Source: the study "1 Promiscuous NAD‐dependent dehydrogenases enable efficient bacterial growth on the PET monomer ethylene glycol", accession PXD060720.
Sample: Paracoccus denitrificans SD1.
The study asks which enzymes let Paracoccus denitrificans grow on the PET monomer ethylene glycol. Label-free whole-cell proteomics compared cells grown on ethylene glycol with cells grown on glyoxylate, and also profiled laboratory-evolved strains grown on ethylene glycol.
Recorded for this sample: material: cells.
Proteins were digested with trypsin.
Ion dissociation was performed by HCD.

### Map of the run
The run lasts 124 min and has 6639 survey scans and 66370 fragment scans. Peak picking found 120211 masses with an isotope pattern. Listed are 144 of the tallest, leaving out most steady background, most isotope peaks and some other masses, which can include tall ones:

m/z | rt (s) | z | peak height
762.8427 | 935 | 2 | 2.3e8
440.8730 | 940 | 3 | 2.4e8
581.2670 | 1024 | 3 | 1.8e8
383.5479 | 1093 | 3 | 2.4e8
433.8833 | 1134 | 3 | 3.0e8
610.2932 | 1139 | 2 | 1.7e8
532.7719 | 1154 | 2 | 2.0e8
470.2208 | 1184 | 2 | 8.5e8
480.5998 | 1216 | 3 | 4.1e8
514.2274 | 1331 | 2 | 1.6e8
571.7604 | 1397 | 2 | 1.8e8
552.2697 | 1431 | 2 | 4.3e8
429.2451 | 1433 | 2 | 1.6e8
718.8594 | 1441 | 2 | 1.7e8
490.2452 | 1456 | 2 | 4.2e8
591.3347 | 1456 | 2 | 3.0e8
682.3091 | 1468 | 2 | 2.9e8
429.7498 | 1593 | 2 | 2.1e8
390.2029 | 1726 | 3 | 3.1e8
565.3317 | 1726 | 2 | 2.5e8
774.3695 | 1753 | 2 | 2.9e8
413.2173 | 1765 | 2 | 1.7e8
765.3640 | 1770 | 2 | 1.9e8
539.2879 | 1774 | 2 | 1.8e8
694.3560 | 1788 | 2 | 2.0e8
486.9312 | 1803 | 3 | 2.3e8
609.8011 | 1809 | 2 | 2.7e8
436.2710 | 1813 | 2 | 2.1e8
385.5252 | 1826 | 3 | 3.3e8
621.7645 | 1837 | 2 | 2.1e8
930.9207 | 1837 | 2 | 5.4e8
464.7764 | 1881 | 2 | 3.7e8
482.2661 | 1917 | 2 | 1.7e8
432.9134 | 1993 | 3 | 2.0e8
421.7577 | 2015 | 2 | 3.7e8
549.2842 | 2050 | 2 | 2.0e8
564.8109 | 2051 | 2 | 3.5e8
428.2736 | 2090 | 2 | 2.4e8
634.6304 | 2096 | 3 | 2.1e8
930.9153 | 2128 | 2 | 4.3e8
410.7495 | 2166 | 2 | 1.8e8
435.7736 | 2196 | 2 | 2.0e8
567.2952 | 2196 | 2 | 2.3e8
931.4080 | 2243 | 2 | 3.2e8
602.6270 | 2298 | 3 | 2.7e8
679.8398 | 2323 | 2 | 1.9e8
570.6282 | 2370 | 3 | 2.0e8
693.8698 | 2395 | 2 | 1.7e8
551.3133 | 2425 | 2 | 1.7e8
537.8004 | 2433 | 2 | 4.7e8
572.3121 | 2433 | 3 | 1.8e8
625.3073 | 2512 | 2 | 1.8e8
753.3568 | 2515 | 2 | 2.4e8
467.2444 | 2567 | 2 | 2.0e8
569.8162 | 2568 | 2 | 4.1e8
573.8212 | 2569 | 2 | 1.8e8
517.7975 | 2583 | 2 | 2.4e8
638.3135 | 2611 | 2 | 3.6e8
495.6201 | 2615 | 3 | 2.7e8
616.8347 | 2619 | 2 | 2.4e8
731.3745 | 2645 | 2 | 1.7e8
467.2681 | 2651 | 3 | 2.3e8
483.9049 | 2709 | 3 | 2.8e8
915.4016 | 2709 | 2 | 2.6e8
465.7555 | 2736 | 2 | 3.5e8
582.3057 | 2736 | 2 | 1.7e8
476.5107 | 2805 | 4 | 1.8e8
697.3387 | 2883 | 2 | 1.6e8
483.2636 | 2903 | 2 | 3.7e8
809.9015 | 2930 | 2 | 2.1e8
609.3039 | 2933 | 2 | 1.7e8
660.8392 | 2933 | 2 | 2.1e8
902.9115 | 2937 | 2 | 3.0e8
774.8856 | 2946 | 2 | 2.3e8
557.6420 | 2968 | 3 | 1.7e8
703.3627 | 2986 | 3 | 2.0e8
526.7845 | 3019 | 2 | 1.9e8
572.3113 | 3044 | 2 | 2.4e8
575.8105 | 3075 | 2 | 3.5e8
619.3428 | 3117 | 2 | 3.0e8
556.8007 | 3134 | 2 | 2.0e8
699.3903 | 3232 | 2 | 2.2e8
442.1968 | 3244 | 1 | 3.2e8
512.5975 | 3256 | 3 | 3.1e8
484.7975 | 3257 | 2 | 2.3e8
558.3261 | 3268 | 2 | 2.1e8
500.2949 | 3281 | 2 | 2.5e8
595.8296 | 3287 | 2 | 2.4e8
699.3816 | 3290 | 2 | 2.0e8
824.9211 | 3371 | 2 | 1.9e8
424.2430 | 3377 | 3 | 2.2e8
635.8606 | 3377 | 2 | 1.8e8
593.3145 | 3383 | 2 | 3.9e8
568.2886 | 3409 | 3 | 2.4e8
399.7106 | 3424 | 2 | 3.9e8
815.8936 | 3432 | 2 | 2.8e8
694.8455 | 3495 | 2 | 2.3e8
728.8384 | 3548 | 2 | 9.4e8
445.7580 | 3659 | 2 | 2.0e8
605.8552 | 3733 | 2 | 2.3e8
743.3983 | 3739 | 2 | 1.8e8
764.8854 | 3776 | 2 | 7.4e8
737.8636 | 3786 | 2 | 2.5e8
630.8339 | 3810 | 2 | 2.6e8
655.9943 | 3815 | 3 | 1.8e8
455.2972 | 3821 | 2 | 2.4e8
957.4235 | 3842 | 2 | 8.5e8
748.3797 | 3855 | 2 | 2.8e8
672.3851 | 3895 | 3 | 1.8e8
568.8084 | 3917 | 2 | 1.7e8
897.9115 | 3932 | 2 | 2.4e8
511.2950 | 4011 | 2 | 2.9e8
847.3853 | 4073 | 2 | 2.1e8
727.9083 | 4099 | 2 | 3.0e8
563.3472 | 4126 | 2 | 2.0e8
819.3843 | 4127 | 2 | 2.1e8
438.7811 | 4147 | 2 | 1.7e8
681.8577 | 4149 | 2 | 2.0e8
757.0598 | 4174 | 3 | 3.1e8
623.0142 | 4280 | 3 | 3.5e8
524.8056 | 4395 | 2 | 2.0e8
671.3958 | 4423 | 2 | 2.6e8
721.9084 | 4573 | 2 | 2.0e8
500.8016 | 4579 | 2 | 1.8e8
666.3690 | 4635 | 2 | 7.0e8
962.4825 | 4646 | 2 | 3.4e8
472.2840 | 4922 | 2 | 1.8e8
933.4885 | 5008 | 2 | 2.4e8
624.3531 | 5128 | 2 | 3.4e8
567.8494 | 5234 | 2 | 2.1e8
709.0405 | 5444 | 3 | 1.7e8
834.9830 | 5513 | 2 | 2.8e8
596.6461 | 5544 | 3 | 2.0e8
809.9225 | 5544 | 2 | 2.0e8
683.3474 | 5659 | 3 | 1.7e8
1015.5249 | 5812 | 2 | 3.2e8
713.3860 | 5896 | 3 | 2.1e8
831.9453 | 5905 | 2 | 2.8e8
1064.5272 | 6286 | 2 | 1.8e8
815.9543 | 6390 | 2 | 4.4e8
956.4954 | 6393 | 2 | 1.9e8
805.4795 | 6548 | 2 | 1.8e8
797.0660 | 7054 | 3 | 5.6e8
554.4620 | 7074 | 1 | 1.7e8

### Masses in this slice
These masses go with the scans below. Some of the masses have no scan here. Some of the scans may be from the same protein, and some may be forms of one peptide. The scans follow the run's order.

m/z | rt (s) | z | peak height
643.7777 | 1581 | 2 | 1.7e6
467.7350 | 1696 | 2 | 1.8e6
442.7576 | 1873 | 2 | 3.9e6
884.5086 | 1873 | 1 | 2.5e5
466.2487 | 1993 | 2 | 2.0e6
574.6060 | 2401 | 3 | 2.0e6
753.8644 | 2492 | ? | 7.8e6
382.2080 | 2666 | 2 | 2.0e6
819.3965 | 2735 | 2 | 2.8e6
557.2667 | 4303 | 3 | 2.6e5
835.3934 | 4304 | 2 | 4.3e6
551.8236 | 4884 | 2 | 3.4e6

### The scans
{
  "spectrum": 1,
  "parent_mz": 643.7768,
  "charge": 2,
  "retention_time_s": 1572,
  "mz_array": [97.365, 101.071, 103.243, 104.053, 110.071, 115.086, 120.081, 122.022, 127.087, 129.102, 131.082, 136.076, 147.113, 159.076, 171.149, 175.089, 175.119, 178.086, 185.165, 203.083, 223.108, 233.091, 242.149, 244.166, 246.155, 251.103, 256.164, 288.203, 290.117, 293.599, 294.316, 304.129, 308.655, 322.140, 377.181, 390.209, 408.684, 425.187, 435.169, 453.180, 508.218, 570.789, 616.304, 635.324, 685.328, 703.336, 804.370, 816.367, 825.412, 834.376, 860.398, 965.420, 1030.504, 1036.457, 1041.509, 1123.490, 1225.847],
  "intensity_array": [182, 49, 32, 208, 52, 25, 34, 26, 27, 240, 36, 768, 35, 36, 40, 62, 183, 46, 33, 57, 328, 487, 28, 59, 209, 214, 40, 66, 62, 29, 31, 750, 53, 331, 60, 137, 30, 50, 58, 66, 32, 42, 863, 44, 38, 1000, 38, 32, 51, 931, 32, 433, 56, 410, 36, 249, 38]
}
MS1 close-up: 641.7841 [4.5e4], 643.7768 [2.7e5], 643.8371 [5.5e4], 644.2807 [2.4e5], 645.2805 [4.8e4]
Candidate: YSAMMSPEGSAR (confident)
Source protein: CDP-glycerol:poly(Glycerophosphate) glycerophosphotransferase (Pden_5027, A1BC43)
Annotated peaks:
175.119	y1
246.155	y2
390.209	y4
616.304	y6
308.655	y6^2
703.336	y7
834.376	y8
965.420	y9
1036.457	y10
1123.490	y11
251.103	b2
322.140	b3
453.180	b4
685.328	y7-18
816.367	y8-18
408.684	y8-18^2
233.091	b2-18
304.129	b3-18
435.169	b4-18
223.108	a2
425.187	a4
131.082	int. SA-28
159.076	int. SA
175.089	int. AM-28
203.083	int. AM
290.117	int. SAM
104.053	immonium M
136.076	immonium Y

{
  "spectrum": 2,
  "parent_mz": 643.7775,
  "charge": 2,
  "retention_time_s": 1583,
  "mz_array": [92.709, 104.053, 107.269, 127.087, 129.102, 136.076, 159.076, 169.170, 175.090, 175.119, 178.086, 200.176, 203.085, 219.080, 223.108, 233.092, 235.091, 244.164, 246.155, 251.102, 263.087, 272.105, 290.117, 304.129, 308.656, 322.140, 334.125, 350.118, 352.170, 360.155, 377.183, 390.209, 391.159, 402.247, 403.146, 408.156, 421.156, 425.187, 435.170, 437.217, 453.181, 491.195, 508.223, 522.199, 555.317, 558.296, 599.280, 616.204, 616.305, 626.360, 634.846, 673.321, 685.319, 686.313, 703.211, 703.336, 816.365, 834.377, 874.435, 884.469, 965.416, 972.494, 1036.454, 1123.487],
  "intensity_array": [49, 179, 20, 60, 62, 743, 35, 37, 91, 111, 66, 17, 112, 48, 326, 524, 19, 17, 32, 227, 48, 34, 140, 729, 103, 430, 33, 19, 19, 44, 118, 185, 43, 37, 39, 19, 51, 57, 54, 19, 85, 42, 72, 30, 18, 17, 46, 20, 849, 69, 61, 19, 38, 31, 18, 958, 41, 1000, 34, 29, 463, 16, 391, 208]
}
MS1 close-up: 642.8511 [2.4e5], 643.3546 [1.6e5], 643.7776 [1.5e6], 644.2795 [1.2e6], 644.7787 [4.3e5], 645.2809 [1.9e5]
The same precursor as scan 1 and at about the same time. The peaks in common include scan 1's y4, y6, y6^2, y7, y8, y9, y10 and y11.
Candidate: YSAMMSPEGSAR (confident)
Source protein: CDP-glycerol:poly(Glycerophosphate) glycerophosphotransferase (Pden_5027, A1BC43)
Annotated peaks:
175.119	y1
246.155	y2
390.209	y4
616.305	y6
308.656	y6^2
703.336	y7
352.170	y7^2
834.377	y8
965.416	y9
1036.454	y10
1123.487	y11
251.102	b2
322.140	b3
453.181	b4
599.280	y6-17
686.313	y7-17
816.365	y8-18
233.092	b2-18
304.129	b3-18
435.170	b4-18
223.108	a2
425.187	a4
159.076	int. SA
175.090	int. AM-28
203.085	int. AM
219.080	int. MS
235.091	int. MM-28
263.087	int. MM
272.105	int. SAM-18
290.117	int. SAM
334.125	int. AMM
350.118	int. MMS
421.156	int. SAMM
104.053	immonium M
136.076	immonium Y

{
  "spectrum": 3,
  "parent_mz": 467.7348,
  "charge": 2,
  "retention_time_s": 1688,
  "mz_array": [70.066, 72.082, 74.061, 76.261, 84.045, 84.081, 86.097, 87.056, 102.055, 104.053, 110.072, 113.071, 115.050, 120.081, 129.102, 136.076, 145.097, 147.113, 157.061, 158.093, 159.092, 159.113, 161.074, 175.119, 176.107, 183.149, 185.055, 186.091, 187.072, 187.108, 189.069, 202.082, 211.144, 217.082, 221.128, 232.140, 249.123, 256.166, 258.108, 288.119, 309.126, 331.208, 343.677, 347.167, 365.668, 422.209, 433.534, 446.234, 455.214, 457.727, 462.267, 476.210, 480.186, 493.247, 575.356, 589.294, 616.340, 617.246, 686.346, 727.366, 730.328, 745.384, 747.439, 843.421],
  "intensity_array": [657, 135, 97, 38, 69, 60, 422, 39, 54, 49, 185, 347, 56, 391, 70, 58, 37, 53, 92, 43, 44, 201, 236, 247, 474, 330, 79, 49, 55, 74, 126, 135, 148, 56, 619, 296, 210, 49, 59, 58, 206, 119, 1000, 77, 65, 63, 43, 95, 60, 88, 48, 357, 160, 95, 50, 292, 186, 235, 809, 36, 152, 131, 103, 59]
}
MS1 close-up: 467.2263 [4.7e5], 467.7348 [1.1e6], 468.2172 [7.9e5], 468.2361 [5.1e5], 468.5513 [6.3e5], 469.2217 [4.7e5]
Candidate: FTPLEDGR (confident)
Source protein: CDP-glycerol:poly(Glycerophosphate) glycerophosphotransferase (Pden_5027, A1BC43)
Annotated peaks:
175.119	y1
232.140	y2
347.167	y3
476.210	y4
589.294	y5
686.346	y6
343.677	y6^2
249.123	b2
158.093	y1-17
221.128	a2
183.149	int. PL-28
211.144	int. PL
455.214	int. PLED
70.066	immonium P
74.061	immonium T
84.045	immonium E-18
86.097	immonium L/I
102.055	immonium E
120.081	immonium F

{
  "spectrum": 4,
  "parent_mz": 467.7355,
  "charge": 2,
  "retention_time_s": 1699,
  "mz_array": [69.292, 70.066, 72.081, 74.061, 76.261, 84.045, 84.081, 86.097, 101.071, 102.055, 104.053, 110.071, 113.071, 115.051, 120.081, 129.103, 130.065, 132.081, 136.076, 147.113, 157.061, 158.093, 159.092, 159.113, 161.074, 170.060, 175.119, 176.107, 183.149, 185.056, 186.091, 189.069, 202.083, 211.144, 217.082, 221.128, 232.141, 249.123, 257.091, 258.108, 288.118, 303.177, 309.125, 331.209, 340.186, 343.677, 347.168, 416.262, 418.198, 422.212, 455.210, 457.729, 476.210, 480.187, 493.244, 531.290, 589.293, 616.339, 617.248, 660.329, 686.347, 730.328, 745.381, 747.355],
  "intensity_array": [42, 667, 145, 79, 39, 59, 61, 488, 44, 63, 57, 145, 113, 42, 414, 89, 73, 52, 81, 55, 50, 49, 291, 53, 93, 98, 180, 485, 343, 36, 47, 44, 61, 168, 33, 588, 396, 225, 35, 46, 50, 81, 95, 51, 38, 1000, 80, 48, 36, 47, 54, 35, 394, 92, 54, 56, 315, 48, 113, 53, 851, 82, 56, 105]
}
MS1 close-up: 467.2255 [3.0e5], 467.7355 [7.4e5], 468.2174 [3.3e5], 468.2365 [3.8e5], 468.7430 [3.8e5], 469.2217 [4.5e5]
Same precursor as scan 3 and at about the same time. The peaks in common include scan 3's b2, y1, y2, y3, y4, y5, y6 and y6^2.
Candidate: FTPLEDGR (confident)
Source protein: CDP-glycerol:poly(Glycerophosphate) glycerophosphotransferase (Pden_5027, A1BC43)
Annotated peaks:
175.119	y1
232.141	y2
347.168	y3
476.210	y4
589.293	y5
686.347	y6
343.677	y6^2
249.123	b2
158.093	y1-17
221.128	a2
183.149	int. PL-28
211.144	int. PL
340.186	int. PLE
455.210	int. PLED
70.066	immonium P
74.061	immonium T
84.045	immonium E-18
86.097	immonium L/I
102.055	immonium E
120.081	immonium F

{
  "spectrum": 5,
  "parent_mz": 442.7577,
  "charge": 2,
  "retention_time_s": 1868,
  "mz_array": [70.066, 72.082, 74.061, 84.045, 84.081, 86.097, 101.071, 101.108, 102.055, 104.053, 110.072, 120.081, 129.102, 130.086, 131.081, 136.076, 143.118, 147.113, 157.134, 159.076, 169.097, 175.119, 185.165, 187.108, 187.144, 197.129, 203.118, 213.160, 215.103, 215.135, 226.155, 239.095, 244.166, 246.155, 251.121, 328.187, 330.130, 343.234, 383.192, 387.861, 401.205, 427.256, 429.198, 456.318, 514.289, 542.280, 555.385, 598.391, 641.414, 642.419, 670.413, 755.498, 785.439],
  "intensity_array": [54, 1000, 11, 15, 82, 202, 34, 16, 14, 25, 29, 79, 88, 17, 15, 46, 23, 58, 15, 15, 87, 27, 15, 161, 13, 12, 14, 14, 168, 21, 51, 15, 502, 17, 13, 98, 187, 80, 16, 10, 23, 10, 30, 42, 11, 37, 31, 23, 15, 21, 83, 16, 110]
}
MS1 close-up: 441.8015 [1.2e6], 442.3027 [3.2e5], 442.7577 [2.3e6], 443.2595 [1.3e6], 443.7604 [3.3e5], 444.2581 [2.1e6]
Candidate: VDDVIVPK (confident)
Source protein: CDP-glycerol:poly(Glycerophosphate) glycerophosphotransferase (Pden_5027, A1BC43)
Annotated peaks:
147.113	y1
244.166	y2
343.234	y3
456.318	y4
555.385	y5
670.413	y6
785.439	y7
215.103	b2
330.130	b3
429.198	b4
542.280	b5
129.102	y1-18
130.086	y1-17
226.155	y2-18
187.108	a2
401.205	a4
514.289	a5
185.165	int. VI-28
197.129	int. VP
213.160	int. VI
328.187	int. DVI
427.256	int. DVIV
70.066	immonium P
72.082	immonium V
84.081	immonium K-17
86.097	immonium L/I
101.108	immonium K

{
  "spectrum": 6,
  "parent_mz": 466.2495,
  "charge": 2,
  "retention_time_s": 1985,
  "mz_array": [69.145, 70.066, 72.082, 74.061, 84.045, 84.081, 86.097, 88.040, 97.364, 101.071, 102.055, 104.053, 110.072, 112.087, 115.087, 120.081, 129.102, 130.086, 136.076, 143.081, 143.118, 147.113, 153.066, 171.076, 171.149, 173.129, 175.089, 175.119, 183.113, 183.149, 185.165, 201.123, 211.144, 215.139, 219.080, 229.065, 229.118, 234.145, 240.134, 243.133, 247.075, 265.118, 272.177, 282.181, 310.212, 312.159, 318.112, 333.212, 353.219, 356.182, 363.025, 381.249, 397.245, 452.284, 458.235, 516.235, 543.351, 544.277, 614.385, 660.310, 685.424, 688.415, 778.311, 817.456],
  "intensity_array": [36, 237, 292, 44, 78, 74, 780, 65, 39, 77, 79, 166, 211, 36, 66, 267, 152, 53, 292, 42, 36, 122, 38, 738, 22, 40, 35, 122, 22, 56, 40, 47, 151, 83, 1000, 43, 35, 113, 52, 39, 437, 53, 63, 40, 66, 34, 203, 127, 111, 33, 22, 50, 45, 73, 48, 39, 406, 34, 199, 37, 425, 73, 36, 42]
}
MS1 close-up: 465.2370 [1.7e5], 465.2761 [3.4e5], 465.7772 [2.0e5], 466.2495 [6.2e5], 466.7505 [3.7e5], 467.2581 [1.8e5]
Candidate: DMAAPLVSK (confident)
Source protein: CDP-glycerol:poly(Glycerophosphate) glycerophosphotransferase (Pden_5027, A1BC43)
Annotated peaks:
147.113	y1
234.145	y2
333.212	y3
543.351	y5
272.177	y5^2
614.385	y6
685.424	y7
247.075	b2
318.112	b3
129.102	y1-18
130.086	y1-17
215.139	y4-17^2
229.065	b2-18
88.040	a1
219.080	a2
115.087	int. AA-28
143.081	int. AA
183.149	int. PL-28
211.144	int. PL
240.134	int. AAP
282.181	int. APL
310.212	int. PLV
353.219	int. AAPL
381.249	int. APLV
397.245	int. PLVS
70.066	immonium P
72.082	immonium V
84.081	immonium K-17
86.097	immonium L/I
104.053	immonium M

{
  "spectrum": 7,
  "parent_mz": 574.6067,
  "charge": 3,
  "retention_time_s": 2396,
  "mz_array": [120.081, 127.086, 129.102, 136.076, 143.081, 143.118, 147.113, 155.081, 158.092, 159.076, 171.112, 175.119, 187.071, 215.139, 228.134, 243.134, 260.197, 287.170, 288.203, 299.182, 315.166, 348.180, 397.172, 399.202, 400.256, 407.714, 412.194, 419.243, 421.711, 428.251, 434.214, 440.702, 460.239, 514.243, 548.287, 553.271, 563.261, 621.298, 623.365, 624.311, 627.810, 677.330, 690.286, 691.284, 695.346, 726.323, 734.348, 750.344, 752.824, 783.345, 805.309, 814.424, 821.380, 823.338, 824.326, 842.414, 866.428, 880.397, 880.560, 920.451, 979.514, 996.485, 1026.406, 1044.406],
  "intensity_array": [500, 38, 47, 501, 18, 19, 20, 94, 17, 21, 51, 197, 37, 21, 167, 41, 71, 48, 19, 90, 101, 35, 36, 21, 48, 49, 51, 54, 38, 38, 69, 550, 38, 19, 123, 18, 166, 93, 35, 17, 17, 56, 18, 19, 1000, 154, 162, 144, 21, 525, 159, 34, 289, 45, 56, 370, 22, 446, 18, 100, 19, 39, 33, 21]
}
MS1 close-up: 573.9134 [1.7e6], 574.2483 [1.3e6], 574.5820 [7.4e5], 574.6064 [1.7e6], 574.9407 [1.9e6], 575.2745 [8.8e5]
Candidate: AARPPSDFPGYEQMR (confident)
Source protein: CDP-glycerol:poly(Glycerophosphate) glycerophosphotransferase (Pden_5027, A1BC43)
Annotated peaks:
175.119	y1
434.214	y3
563.261	y4
726.323	y5
783.345	y6
880.397	y7
440.702	y7^2
143.081	b2
299.182	b3
695.346	b7
348.180	b7^2
842.414	b8
421.711	b8^2
996.485	b10
158.092	y1-17
677.330	b7-18
814.424	a8
127.086	int. PG-28
155.081	int. PG
397.172	int. PPSD
120.081	immonium F
136.076	immonium Y

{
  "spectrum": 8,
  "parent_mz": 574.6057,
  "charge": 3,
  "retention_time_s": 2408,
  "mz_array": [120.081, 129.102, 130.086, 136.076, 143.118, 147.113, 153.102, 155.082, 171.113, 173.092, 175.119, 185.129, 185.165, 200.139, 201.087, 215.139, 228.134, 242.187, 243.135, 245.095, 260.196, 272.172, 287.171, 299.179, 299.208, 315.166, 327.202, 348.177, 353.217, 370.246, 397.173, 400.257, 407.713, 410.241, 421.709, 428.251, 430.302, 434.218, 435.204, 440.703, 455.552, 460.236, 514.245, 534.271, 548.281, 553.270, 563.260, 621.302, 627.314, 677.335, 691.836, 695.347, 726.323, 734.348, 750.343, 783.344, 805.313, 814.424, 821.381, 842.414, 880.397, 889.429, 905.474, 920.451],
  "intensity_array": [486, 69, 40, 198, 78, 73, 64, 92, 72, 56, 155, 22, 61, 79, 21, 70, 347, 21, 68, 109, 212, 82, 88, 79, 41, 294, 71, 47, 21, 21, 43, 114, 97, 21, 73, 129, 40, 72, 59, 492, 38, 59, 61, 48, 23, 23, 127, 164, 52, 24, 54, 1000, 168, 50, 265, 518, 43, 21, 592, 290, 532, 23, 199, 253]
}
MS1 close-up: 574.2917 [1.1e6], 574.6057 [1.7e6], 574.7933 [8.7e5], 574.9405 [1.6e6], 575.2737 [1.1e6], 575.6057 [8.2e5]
Same precursor as scan 7 and at about the same time. Shared peaks include that scan's b8^2, y1, y3, y4, y5, y6, y7 and y7^2.
Candidate: AARPPSDFPGYEQMR (confident)
Source protein: CDP-glycerol:poly(Glycerophosphate) glycerophosphotransferase (Pden_5027, A1BC43)
Annotated peaks:
175.119	y1
434.218	y3
563.260	y4
726.323	y5
783.344	y6
880.397	y7
440.703	y7^2
299.179	b3
695.347	b7
348.177	b7^2
842.414	b8
421.709	b8^2
677.335	b7-18
814.424	a8
155.082	int. PG
397.173	int. PPSD
120.081	immonium F
136.076	immonium Y

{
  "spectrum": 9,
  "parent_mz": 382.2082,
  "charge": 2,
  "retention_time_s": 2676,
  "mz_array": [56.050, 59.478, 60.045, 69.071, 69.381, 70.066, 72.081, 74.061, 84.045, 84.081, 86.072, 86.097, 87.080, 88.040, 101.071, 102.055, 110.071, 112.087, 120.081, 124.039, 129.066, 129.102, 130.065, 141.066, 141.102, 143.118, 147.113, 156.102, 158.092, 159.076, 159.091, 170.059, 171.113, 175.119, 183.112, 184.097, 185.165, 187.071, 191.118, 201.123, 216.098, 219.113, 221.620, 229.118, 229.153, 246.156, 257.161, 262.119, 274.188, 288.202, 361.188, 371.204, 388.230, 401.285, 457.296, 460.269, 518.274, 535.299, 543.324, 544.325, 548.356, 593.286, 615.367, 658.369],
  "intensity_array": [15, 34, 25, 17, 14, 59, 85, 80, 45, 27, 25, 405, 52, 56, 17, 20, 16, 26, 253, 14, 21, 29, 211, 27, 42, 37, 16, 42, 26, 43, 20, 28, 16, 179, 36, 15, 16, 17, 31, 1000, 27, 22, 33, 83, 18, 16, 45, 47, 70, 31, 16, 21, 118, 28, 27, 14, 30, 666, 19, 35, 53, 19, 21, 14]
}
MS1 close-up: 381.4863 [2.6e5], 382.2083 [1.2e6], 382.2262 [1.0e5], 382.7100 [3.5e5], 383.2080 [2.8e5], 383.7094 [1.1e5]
Candidate: not identified

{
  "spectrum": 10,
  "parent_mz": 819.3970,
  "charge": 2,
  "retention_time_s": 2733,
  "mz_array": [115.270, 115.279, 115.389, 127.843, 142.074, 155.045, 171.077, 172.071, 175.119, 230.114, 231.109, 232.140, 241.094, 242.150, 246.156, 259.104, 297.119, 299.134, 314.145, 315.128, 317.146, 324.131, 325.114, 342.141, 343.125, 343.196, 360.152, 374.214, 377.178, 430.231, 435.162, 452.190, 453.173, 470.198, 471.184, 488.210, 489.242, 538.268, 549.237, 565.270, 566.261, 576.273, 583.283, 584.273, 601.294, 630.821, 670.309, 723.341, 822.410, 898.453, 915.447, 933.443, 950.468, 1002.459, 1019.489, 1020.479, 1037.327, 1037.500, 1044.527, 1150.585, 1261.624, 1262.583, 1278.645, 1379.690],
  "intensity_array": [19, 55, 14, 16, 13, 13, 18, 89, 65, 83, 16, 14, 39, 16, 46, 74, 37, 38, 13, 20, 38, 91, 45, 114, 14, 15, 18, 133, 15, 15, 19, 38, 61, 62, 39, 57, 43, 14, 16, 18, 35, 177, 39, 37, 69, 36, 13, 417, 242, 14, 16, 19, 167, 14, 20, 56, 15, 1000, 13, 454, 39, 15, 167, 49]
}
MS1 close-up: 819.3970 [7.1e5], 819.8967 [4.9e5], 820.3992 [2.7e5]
Candidate: GNSTQISQVFSDQAR (confident)
Source protein: CDP-glycerol:poly(Glycerophosphate) glycerophosphotransferase (Pden_5027, A1BC43)
Annotated peaks:
175.119	y1
246.156	y2
374.214	y3
489.242	y4
576.273	y5
723.341	y6
822.410	y7
950.468	y8
1037.500	y9
1150.585	y10
1278.645	y11
1379.690	y12
172.071	b2
259.104	b3
360.152	b4
488.210	b5
601.294	b6
915.447	b9
933.443	y8-17
1019.489	y9-18
1020.479	y9-17
1261.624	y11-17
630.821	y11-18^2
155.045	b2-17
241.094	b3-18
342.141	b4-18
343.125	b4-17
470.198	b5-18
471.184	b5-17
583.283	b6-18
670.309	b7-18
231.109	a3
230.114	int. TQ
242.150	int. QI
299.134	int. STQ-18
315.128	int. DQA
317.146	int. STQ
343.196	int. TQI
430.231	int. STQI

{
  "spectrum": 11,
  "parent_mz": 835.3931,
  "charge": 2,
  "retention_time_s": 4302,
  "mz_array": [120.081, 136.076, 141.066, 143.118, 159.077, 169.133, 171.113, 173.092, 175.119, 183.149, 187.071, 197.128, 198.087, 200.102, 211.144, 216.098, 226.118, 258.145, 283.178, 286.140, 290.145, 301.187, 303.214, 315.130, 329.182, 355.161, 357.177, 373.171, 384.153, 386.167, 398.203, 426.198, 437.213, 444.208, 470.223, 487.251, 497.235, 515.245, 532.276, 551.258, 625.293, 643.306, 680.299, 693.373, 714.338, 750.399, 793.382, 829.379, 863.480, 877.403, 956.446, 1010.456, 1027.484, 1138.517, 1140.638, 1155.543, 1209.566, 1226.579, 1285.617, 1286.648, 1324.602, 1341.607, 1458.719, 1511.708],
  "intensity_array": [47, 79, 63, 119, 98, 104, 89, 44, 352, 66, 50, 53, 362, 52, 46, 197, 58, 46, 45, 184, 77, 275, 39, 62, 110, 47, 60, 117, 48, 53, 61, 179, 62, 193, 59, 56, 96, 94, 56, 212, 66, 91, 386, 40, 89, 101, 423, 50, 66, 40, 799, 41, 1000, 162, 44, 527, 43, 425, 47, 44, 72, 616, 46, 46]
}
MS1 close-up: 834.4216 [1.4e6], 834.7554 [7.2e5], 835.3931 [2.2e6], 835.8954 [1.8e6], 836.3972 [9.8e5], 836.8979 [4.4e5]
Candidate: ASGLDAQAYIENFDR (confident)
Source protein: CDP-glycerol:poly(Glycerophosphate) glycerophosphotransferase (Pden_5027, A1BC43)
Annotated peaks:
175.119	y1
290.145	y2
437.213	y3
551.258	y4
680.299	y5
793.382	y6
956.446	y7
1027.484	y8
1155.543	y9
1226.579	y10
1341.607	y11
1511.708	y13
159.077	b2
216.098	b3
329.182	b4
444.208	b5
515.245	b6
643.306	b7
714.338	b8
877.403	b9
1010.456	y8-17
1138.517	y9-17
141.066	b2-18
198.087	b3-18
426.198	b5-18
497.235	b6-18
625.293	b7-18
301.187	a4
487.251	a6
143.118	int. GL-28
171.113	int. GL
187.071	int. DA
200.102	int. AQ
258.145	int. SGL
286.140	int. GLD
315.130	int. DAQ
357.177	int. IEN
373.171	int. SGLD
386.167	int. DAQA
120.081	immonium F
136.076	immonium Y

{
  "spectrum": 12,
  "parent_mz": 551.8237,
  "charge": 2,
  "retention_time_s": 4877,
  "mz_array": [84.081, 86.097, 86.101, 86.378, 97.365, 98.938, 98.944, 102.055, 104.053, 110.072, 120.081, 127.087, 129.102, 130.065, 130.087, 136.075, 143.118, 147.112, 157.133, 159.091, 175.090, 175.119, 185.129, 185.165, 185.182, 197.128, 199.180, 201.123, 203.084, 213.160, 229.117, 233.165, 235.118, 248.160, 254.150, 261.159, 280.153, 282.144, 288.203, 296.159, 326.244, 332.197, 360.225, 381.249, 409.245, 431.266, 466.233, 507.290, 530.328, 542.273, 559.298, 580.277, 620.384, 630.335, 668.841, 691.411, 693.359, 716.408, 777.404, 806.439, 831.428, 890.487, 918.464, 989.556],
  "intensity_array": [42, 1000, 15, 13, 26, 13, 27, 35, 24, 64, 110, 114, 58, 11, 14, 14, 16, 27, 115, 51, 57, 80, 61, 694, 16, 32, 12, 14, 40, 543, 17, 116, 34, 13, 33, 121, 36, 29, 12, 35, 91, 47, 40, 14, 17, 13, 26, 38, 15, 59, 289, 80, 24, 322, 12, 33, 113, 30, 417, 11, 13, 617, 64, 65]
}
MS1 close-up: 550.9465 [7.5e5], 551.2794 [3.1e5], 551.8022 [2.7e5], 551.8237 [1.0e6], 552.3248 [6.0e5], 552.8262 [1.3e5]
Candidate: IVLFAPTWR (confident)
Source protein: CDP-glycerol:poly(Glycerophosphate) glycerophosphotransferase (Pden_5027, A1BC43)
Annotated peaks:
175.119	y1
559.298	y4
280.153	y4^2
630.335	y5
777.404	y6
890.487	y7
989.556	y8
213.160	b2
326.244	b3
542.273	y4-17
185.165	a2
233.165	int. LF-28
261.159	int. LF
332.197	int. LFA
360.225	int. VLF
431.266	int. VLFA
86.097	immonium L/I
120.081	immonium F
159.091	immonium W

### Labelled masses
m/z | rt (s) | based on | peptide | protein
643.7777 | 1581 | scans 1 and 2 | YSAMMSPEGSAR | CDP-glycerol:poly(Glycerophosphate) glycerophosphotransferase (A1BC43)
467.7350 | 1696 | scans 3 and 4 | FTPLEDGR | CDP-glycerol:poly(Glycerophosphate) glycerophosphotransferase (A1BC43)
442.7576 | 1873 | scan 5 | VDDVIVPK | CDP-glycerol:poly(Glycerophosphate) glycerophosphotransferase (A1BC43)
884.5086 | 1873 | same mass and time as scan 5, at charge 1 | VDDVIVPK | CDP-glycerol:poly(Glycerophosphate) glycerophosphotransferase (A1BC43)
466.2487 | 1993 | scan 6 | DMAAPLVSK | CDP-glycerol:poly(Glycerophosphate) glycerophosphotransferase (A1BC43)
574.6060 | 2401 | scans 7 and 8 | AARPPSDFPGYEQMR | CDP-glycerol:poly(Glycerophosphate) glycerophosphotransferase (A1BC43)
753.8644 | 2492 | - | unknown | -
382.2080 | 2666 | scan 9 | unknown | -
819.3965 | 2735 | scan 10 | GNSTQISQVFSDQAR | CDP-glycerol:poly(Glycerophosphate) glycerophosphotransferase (A1BC43)
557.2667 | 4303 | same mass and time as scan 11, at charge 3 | ASGLDAQAYIENFDR | CDP-glycerol:poly(Glycerophosphate) glycerophosphotransferase (A1BC43)
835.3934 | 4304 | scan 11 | ASGLDAQAYIENFDR | CDP-glycerol:poly(Glycerophosphate) glycerophosphotransferase (A1BC43)
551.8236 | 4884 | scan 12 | IVLFAPTWR | CDP-glycerol:poly(Glycerophosphate) glycerophosphotransferase (A1BC43)

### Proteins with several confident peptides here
- Scans 1, 2, 3, 4, 5, 6, 7, 8, 10, 11 and 12: 8 peptides of CDP-glycerol:poly(Glycerophosphate) glycerophosphotransferase (Pden_5027, A1BC43). These scans cover residues 37-63, 176-184, 230-237, 255-278, 389-403 and 406-413 of its 856 residues.